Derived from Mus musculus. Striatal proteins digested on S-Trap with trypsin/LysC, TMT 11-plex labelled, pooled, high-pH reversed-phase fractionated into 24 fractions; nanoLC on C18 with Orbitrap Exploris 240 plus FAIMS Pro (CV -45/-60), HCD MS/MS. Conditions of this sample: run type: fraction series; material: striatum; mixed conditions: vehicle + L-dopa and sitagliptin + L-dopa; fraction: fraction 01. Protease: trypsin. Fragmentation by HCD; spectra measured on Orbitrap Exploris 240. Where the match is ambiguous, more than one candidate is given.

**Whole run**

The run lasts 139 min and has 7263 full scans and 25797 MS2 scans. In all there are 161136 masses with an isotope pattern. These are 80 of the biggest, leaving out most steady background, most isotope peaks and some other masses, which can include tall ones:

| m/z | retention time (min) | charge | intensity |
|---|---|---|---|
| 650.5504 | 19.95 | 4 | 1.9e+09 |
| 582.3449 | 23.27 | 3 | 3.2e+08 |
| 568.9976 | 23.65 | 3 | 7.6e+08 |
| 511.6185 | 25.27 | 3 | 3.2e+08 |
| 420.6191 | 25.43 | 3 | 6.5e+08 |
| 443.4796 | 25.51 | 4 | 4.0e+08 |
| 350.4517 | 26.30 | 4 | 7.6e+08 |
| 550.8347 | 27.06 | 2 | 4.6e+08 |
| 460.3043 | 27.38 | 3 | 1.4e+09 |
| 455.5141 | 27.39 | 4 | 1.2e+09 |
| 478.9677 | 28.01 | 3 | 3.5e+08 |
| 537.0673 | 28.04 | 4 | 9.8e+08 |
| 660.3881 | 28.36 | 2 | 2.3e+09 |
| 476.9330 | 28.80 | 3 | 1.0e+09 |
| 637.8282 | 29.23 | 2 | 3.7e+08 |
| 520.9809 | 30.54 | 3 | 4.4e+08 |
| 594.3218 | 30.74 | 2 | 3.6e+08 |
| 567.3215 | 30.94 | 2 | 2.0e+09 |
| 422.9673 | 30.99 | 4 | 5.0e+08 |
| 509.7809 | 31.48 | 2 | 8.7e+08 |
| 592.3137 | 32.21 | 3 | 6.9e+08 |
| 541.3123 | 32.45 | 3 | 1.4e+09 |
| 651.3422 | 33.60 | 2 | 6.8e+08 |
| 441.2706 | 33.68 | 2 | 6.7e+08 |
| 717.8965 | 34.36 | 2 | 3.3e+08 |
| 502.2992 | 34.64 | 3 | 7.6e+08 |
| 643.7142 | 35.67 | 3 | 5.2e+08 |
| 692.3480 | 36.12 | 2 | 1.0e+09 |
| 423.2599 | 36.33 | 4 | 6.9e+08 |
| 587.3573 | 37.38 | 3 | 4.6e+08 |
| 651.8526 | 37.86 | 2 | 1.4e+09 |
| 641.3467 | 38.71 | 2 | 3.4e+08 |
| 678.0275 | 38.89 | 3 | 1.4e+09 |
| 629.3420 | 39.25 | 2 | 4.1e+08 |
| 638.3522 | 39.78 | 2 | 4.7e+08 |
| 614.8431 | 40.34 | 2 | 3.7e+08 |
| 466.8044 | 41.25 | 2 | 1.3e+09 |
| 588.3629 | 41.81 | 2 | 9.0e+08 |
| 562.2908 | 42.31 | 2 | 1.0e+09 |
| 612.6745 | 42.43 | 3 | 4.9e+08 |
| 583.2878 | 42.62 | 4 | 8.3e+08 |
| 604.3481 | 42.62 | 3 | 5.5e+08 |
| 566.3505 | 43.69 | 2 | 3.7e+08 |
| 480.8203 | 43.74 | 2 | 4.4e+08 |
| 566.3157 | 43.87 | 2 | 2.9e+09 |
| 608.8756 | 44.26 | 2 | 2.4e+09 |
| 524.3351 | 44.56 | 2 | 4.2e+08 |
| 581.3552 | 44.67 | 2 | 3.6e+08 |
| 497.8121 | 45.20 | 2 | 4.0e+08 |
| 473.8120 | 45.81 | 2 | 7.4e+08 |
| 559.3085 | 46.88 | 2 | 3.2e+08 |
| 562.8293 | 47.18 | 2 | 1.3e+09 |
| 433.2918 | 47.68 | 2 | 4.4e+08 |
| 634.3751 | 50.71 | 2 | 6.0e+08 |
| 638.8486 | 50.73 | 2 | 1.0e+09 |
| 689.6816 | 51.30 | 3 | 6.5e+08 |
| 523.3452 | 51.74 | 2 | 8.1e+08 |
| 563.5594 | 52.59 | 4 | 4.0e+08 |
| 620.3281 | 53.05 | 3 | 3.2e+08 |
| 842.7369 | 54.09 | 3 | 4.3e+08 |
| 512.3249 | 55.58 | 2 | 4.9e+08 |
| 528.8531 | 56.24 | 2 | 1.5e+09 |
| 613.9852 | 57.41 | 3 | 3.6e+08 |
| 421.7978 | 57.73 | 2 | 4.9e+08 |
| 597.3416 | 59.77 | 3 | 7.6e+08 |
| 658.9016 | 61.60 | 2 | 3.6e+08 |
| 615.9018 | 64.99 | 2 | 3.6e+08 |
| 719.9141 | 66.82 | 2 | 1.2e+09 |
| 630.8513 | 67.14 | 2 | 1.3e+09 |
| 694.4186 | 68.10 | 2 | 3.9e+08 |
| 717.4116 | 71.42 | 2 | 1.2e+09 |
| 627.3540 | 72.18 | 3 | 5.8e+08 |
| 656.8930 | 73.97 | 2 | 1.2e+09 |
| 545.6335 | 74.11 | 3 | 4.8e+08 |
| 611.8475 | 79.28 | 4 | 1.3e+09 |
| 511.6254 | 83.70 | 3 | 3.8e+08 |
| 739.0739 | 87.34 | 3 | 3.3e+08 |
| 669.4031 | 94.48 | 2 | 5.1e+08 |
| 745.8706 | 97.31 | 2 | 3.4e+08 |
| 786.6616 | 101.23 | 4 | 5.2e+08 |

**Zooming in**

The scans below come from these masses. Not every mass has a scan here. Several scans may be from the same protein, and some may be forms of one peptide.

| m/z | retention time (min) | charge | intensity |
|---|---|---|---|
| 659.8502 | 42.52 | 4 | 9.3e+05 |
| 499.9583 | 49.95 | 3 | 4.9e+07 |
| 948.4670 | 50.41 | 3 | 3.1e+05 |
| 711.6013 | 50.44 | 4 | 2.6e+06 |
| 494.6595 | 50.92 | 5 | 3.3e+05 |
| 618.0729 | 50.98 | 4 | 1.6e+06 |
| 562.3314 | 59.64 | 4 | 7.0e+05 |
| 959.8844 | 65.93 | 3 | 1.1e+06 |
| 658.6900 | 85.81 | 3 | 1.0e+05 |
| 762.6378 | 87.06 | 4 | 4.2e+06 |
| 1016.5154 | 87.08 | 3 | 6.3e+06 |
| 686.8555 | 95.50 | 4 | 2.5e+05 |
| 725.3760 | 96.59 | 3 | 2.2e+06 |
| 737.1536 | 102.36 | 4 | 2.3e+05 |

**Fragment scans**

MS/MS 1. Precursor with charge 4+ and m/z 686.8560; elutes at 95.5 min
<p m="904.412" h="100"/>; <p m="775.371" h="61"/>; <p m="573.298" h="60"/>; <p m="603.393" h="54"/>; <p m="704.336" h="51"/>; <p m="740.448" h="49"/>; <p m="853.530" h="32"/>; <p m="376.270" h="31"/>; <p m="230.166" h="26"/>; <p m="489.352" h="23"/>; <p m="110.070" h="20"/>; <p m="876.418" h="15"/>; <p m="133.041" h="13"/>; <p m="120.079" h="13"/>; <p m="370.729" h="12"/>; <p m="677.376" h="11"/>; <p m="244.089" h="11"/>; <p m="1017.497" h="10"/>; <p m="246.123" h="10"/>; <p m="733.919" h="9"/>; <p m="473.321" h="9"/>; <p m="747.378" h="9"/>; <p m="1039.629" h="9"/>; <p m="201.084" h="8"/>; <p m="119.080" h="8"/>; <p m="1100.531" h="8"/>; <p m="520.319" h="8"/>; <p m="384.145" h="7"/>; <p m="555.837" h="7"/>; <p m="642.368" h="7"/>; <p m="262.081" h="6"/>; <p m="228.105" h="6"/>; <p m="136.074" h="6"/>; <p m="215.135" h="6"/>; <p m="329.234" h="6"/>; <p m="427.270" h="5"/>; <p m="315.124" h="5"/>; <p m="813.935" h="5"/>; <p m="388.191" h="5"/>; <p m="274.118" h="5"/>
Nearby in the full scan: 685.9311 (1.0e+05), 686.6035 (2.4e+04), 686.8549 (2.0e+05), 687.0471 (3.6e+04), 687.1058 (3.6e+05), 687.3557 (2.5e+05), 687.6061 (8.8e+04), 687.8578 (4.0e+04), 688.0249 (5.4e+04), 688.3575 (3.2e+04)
Proposed peptides:
#1 (+229.16)-VEDMAELTC(+57.02)LNEASVLHNLK(+229.16) [0.99]
Peak assignments:
b6: 904.412
b5: 775.371
b3: 573.298
y3: 603.393
b4: 704.336
y4: 740.448
y5: 853.530
y1: 376.270
intact tag: 230.166
y2: 489.352
H immonium: 110.070
a6: 876.418
C(cam) immonium: 133.041
y4++: 370.729
y10++: 677.376
int. NE: 244.089
b7: 1017.497
int. C(+57.02)L-CO: 246.123
y11++: 733.919
a5: 747.378
y7: 1039.629
int. AE: 201.084
b8-H2O: 1100.531
y7++: 520.319
y8++: 555.837
int. TC(+57.02): 262.081
int. LT: 215.135
b1: 329.234
y5++: 427.270
int. NEA: 315.124
y12++: 813.935
int. C(+57.02)L: 274.118

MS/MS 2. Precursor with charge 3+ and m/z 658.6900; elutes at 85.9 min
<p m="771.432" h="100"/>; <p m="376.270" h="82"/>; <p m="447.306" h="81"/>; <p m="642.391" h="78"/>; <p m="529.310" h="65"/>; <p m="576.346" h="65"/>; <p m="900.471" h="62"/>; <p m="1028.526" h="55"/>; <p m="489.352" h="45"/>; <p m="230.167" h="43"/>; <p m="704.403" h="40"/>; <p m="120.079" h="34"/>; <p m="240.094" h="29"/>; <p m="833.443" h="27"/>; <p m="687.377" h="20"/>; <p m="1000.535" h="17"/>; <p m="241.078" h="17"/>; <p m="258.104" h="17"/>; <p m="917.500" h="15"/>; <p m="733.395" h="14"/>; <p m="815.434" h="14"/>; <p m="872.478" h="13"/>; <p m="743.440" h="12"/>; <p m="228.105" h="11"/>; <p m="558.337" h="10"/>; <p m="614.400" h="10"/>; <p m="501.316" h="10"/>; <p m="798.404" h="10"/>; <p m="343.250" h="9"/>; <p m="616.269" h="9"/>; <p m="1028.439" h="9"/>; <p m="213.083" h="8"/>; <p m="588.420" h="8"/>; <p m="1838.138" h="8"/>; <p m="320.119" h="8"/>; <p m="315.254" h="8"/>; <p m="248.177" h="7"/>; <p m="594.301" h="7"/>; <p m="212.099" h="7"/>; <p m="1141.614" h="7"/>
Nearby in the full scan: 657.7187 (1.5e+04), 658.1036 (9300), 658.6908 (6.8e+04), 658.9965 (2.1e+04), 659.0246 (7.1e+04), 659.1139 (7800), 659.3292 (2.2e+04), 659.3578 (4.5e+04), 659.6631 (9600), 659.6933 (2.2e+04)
Proposed peptides:
#1 (+229.16)-IGQ(+0.98)LEEQLEQEAK(+229.16) [0.98]
Peak assignments:
b5: 771.432
y1: 376.270
y2: 447.306
b4: 642.391
b3: 529.310
y3: 576.346
b6: 900.471
b7: 1028.526
intact tag: 230.167
y4: 704.403
int. EQ-H2O: 240.094
y5: 833.443
y4-NH3: 687.377
a7: 1000.535
int. EQ: 258.104
y5-H2O: 815.434
a6: 872.478
a5: 743.440
y3-H2O: 558.337
a4: 614.400
a3: 501.316
b1: 343.250
a1: 315.254
b8: 1141.614

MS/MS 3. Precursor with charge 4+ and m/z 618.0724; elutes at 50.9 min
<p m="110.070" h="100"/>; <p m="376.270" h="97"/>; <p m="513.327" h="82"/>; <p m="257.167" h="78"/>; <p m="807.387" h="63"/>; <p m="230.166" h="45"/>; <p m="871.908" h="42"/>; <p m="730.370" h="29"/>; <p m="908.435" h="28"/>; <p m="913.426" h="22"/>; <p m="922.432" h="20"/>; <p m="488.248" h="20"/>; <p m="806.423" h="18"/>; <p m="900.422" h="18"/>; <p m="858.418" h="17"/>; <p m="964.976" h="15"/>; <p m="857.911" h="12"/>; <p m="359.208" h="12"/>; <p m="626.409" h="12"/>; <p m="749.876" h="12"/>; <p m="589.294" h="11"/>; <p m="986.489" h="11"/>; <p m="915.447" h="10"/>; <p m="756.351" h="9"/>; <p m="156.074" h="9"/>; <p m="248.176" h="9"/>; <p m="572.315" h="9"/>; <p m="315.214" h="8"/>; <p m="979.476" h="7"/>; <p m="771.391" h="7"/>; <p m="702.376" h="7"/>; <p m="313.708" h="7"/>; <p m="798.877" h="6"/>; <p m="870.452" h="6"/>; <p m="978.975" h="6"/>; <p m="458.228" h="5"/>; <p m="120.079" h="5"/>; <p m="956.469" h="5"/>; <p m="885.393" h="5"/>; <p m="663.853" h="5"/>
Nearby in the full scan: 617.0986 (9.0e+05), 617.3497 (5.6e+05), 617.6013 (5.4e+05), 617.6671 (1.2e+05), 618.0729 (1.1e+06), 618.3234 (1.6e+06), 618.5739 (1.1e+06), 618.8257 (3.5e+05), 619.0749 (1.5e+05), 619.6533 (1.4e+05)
Proposed peptides:
#1 (+229.16)-EEELQGALARGDDETLHK(+229.16) [0.99]
Peak assignments:
H immonium: 110.070
y1: 376.270
y2: 513.327
y2++: 257.167
b13++: 807.387
intact tag: 230.166
b14++: 871.908
b4: 730.370
b15-H2O++: 913.426
b15++: 922.432
b2: 488.248
y13++: 806.423
b1: 359.208
y3: 626.409
b12++: 749.876
a3: 589.294
b7: 986.489
b6: 915.447
b16++ isotope: 979.476
a4: 702.376
y3++: 313.708
b13-NH3++: 798.877
y14++: 870.452
b16++: 978.975
b10++: 663.853

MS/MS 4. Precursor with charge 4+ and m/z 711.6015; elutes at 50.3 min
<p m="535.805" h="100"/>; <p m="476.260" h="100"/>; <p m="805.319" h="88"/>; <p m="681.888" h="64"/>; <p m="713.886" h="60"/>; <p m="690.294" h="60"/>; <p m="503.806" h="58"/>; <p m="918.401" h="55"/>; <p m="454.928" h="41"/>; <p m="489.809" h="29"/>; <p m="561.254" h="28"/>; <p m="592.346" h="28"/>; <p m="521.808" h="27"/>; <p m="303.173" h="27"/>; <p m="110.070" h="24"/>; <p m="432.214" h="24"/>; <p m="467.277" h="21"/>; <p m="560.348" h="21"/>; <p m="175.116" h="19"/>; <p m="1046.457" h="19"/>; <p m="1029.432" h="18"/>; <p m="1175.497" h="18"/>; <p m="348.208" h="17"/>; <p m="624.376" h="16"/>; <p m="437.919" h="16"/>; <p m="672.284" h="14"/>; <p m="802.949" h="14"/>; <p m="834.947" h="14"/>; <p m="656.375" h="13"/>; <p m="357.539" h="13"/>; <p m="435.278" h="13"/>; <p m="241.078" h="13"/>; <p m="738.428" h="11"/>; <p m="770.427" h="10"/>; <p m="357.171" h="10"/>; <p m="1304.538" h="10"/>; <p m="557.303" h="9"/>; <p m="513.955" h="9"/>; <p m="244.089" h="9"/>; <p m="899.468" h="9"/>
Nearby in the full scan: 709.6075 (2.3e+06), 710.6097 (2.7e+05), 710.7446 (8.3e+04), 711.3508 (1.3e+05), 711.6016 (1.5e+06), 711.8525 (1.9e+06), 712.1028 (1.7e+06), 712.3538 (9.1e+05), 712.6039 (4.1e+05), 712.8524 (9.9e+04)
Proposed peptides:
#1 (+229.16)-K(+229.16)M(+15.99)QAHIQDLEEQLDEEEGAR [0.99]
Peak assignments:
b5++: 535.805
b8+++: 476.260
y7: 805.319
b8++: 713.886
y6: 690.294
y8: 918.401
y5: 561.254
b6++: 592.346
y3: 303.173
H immonium: 110.070
y4: 432.214
b4++: 467.277
y1: 175.116
y9: 1046.457
y9-NH3: 1029.432
y10: 1175.497
b7+++: 437.919
y6-H2O: 672.284
b10++: 834.947
b7++: 656.375
b5+++: 357.539
b9++: 770.427
int. IQD: 357.171
y11: 1304.538
b9+++: 513.955
int. QD: 244.089
b11++: 899.468

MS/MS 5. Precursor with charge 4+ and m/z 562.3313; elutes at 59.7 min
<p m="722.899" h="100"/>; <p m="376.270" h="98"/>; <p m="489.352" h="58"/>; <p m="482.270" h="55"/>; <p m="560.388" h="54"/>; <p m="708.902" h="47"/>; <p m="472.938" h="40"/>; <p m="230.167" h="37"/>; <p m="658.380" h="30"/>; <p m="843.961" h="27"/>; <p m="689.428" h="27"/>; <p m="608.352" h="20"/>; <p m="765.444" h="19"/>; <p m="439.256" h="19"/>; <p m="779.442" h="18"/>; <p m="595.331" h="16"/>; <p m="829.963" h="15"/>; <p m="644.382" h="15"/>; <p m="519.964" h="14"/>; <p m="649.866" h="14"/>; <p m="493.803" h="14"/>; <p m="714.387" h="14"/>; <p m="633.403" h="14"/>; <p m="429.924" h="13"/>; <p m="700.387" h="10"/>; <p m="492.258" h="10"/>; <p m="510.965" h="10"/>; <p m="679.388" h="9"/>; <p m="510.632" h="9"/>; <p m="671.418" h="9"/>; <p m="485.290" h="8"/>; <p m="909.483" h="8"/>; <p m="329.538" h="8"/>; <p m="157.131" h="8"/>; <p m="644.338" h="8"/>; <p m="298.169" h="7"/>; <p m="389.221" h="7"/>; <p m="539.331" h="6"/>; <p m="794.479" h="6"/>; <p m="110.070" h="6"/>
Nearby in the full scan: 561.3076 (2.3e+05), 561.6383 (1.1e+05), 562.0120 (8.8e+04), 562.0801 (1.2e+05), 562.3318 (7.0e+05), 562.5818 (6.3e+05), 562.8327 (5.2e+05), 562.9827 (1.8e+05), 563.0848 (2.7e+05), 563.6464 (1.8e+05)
Proposed peptides:
#1 (+229.16)-QK(+229.16)RDLSEELEALK(+229.16) [0.99]
Peak assignments:
b8++: 722.899
y1: 376.270
y2: 489.352
b8+++: 482.270
y3: 560.388
intact tag: 230.167
b7++: 658.380
b10++: 843.961
y4: 689.428
b7+++: 439.256
b9++: 779.442
b9+++: 519.964
b7-NH3++: 649.866
b4++: 493.803
b8-NH3++: 714.387
y4-H2O: 671.418
b4-NH3++: 485.290
b4+++: 329.538

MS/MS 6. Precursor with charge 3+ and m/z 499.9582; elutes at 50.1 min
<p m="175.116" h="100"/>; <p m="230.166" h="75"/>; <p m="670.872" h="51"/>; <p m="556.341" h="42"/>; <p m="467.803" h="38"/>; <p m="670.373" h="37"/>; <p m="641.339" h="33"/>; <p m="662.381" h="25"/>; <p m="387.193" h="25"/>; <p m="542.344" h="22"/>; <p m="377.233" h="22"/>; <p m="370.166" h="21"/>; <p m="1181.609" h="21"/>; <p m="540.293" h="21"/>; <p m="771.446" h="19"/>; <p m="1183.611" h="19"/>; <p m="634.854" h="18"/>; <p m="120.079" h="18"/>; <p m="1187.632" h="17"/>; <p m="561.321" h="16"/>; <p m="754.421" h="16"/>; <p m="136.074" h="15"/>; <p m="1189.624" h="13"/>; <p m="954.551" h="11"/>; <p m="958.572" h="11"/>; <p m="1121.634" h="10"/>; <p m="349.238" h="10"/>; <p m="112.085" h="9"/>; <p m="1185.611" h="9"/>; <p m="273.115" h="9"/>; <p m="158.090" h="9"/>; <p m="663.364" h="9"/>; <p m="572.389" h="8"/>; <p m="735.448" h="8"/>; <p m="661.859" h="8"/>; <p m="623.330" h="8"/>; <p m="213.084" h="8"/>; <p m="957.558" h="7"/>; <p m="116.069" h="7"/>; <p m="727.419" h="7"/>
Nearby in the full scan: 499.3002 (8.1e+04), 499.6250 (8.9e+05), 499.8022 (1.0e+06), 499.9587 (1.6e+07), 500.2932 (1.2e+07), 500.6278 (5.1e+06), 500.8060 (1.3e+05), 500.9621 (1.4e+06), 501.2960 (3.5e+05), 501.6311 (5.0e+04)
Proposed peptides:
#1 (+229.16)-FYTLK(+229.16)PDR [0.99]
Peak assignments:
y1: 175.116
intact tag: 230.166
b5++: 556.341
b3: 641.339
b7++: 662.381
y3: 387.193
b1: 377.233
y3-NH3: 370.166
b2: 540.293
F immonium: 120.079
y7++: 561.321
b4: 754.421
Y immonium: 136.074
y6: 958.572
y7: 1121.634
a1: 349.238
R-NH3 immonium: 112.085
y2-NH3: 273.115
y1-NH3: 158.090
int. TLK(+229.16): 572.389
int. YTLK(+229.16): 735.448
b3-H2O: 623.330
int. PD: 213.084
y4-NH3: 727.419

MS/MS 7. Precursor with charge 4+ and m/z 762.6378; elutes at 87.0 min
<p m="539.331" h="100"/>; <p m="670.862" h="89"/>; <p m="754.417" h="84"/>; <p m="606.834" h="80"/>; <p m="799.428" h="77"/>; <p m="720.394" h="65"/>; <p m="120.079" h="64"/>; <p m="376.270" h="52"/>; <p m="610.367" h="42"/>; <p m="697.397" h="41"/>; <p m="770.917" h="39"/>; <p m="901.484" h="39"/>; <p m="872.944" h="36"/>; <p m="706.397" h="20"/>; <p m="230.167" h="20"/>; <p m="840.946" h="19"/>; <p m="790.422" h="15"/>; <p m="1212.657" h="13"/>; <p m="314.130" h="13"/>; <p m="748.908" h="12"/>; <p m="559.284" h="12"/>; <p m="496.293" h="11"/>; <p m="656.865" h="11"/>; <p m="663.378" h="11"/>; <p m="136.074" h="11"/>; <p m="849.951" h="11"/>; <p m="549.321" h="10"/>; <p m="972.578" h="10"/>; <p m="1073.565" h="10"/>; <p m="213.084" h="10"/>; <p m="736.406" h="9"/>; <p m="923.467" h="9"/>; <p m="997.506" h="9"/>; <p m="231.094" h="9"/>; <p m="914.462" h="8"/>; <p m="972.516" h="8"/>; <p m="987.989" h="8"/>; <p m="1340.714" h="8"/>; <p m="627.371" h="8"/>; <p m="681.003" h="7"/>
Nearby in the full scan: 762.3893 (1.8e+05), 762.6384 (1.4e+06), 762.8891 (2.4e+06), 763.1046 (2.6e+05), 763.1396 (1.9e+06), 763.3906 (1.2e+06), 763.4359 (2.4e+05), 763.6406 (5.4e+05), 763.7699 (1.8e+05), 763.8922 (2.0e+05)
Proposed peptides:
#1 (+229.16)-DVDRIVGLDQVTGM(+15.99)TETAFGSAYK(+229.16) [0.99]
Peak assignments:
y2: 539.331
b10++: 670.862
y5: 754.417
b9++: 606.834
b13++: 799.428
b11++: 720.394
F immonium: 120.079
y1: 376.270
y3: 610.367
y4: 697.397
b12++: 770.917
y6: 901.484
b14++: 872.944
intact tag: 230.167
b13-H2O++: 790.422
b9: 1212.657
b3: 559.284
Y immonium: 136.074
b8++: 549.321
y8: 1073.565
int. TE-H2O: 213.084
y5-H2O: 736.406
b15++: 923.467
int. TE: 231.094
b15-H2O++: 914.462
y7: 972.516
b16++: 987.989
b10: 1340.714

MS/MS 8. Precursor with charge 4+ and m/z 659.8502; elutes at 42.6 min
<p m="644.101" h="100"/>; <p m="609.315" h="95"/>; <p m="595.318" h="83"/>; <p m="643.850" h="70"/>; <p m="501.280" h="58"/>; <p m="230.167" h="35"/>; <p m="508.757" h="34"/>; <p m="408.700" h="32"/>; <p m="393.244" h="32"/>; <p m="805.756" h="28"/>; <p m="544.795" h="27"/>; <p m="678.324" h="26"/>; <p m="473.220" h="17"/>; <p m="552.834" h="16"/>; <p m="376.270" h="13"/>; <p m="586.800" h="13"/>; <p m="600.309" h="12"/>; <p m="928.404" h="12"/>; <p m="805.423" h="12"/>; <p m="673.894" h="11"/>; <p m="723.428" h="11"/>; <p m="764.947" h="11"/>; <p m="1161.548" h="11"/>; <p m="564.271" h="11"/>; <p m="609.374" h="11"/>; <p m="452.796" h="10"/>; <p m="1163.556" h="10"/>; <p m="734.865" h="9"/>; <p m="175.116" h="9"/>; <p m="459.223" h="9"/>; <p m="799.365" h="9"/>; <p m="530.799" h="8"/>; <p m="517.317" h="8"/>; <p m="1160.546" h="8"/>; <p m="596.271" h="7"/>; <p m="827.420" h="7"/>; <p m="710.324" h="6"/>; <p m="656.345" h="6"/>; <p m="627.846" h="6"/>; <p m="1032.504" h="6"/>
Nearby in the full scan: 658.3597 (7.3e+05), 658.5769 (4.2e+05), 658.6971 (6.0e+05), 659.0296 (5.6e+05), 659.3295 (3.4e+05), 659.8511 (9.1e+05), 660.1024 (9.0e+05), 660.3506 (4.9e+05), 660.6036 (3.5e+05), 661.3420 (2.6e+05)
Proposed peptides:
#1 (+229.16)-EERGDEVM(+15.99)VELAENGK(+229.16)K(+229.16) [0.99]
Peak assignments:
p-CH4SO++++ isotope: 644.101
p-CH4SO++++: 643.850
intact tag: 230.167
b5++: 408.700
b6++: 473.220
y6++: 552.834
y1: 376.270
b6-NH3: 928.404
y8++: 673.894
y9++: 723.428
y7++: 609.374
y4++: 452.796
b5-NH3: 799.365
y5++: 517.317
b8++: 596.271
b10++: 710.324

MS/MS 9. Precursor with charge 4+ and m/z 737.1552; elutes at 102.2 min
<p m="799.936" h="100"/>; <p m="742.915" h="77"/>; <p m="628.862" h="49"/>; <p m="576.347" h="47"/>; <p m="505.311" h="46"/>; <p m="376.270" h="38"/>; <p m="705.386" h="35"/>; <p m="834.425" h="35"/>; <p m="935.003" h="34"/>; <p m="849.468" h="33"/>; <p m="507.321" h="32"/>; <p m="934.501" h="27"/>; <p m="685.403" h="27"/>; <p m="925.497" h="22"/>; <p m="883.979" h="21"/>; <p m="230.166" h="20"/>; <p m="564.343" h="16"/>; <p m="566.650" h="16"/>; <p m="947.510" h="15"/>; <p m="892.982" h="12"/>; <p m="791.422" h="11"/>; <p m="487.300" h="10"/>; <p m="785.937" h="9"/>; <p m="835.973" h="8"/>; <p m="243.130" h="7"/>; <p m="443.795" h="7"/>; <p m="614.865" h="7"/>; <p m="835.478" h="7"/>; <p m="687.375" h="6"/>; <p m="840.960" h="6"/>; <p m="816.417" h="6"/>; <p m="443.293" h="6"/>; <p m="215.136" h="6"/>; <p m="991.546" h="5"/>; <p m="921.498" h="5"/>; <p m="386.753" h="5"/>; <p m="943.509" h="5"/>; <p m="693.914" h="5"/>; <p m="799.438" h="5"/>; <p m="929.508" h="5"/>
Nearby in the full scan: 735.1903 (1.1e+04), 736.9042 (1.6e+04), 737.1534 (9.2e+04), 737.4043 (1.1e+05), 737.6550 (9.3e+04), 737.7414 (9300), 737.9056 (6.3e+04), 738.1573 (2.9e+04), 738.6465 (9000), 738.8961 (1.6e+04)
Proposed peptides:
#1 (+229.16)-ANK(+229.16)LQNELDNVSTLLEEAEK(+229.16) [0.99]
Peak assignments:
b10++: 799.936
b9++: 742.915
b7++: 628.862
y3: 576.347
y2: 505.311
y1: 376.270
y4: 705.386
y5: 834.425
b13-NH3++: 935.003
b11++: 849.468
b5++: 507.321
b13-H2O++: 934.501
b8++: 685.403
b12-H2O++: 883.979
intact tag: 230.166
b6++: 564.343
y6: 947.510
b12++: 892.982
b10-NH3++: 791.422
y2-H2O: 487.300
int. EL: 243.130
y4-H2O: 687.375
b11-NH3++: 840.960
y5-H2O: 816.417
b4++: 443.293
int. TL: 215.136
b3++: 386.753
b13++: 943.509
y6-H2O: 929.508

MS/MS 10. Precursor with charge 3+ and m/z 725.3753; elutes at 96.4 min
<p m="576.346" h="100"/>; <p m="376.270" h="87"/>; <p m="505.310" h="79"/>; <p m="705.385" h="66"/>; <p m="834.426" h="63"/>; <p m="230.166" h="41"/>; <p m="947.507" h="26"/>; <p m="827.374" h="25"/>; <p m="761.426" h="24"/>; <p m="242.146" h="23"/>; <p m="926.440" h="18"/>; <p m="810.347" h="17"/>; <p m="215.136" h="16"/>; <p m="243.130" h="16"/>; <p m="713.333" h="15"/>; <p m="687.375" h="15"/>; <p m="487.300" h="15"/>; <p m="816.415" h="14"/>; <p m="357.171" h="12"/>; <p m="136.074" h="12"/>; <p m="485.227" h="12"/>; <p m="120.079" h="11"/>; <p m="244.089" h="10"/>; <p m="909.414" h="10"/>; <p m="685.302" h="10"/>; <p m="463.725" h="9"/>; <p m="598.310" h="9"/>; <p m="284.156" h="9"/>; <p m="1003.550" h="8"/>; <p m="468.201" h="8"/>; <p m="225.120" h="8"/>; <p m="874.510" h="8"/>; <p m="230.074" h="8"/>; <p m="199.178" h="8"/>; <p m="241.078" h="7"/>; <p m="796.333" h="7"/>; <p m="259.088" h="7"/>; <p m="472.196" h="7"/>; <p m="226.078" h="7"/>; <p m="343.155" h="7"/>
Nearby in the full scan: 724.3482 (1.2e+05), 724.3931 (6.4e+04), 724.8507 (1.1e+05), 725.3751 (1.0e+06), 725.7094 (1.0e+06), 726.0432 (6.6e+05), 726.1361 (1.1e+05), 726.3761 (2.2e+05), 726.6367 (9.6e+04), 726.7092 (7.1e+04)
Compared with scan 9, the neutral mass is about 771.49 Da lighter. Recurring here: that scan's y1, y2, y3, y4, y5 and y6.
Proposed peptides:
#1 LQNELDNVSTLLEEAEK(+229.16) [0.99]
Peak assignments:
y3: 576.346
y1: 376.270
y2: 505.310
y4: 705.385
y5: 834.426
intact tag: 230.166
y6: 947.507
b7: 827.374
b2: 242.146
b8: 926.440
b7-NH3: 810.347
int. TL: 215.136
int. EL: 243.130
b6: 713.333
y4-H2O: 687.375
y2-H2O: 487.300
y5-H2O: 816.415
int. NEL: 357.171
b4: 485.227
int. NE: 244.089
b8-NH3: 909.414
b5: 598.310
b4-NH3: 468.201
b2-NH3: 225.120
int. DN: 230.074
int. EE-H2O: 241.078
int. EE: 259.088
int. NELD: 472.196
int. NE-H2O: 226.078
int. LDN: 343.155

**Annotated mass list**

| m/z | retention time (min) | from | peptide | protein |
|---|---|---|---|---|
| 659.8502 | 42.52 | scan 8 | (+229.16)-EERGDEVM(+15.99)VELAENGK(+229.16)K(+229.16) | Myh10 |
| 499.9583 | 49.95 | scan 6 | (+229.16)-FYTLK(+229.16)PDR | Nmral1 |
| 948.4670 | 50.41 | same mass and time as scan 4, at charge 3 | (+229.16)-K(+229.16)M(+15.99)QAHIQDLEEQLDEEEGAR | Myh10 |
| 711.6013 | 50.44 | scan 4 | (+229.16)-K(+229.16)M(+15.99)QAHIQDLEEQLDEEEGAR | Myh10 |
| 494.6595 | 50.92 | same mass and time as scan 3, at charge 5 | (+229.16)-EEELQGALARGDDETLHK(+229.16) | Myh10 |
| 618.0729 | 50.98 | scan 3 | (+229.16)-EEELQGALARGDDETLHK(+229.16) | Myh10 |
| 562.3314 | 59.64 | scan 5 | (+229.16)-QK(+229.16)RDLSEELEALK(+229.16) | Myh10 |
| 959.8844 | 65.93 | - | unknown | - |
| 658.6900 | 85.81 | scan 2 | (+229.16)-IGQ(+0.98)LEEQLEQEAK(+229.16) | Myh10 |
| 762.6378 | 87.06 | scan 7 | (+229.16)-DVDRIVGLDQVTGM(+15.99)TETAFGSAYK(+229.16) | Myh10 |
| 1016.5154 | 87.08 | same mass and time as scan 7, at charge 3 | (+229.16)-DVDRIVGLDQVTGM(+15.99)TETAFGSAYK(+229.16) | Myh10 |
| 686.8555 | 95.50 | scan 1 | (+229.16)-VEDMAELTC(+57.02)LNEASVLHNLK(+229.16) | Myh10 (or a close relative) |
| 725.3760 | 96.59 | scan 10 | LQNELDNVSTLLEEAEK(+229.16) | Myh10 |
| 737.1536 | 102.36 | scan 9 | (+229.16)-ANK(+229.16)LQNELDNVSTLLEEAEK(+229.16) | Myh10 |

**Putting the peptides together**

- Scans 1, 2, 3, 4, 5, 7, 8, 9 and 10: 9 peptides of Myosin-10 (Myh10, Q61879). These scans cover residues 52-68, 87-106, 621-644, 947-966, 1089-1106, 1140-1152, 1282-1301 and 1823-1835 of its 1976 residues. 1 of the peptides could also come from a close relative.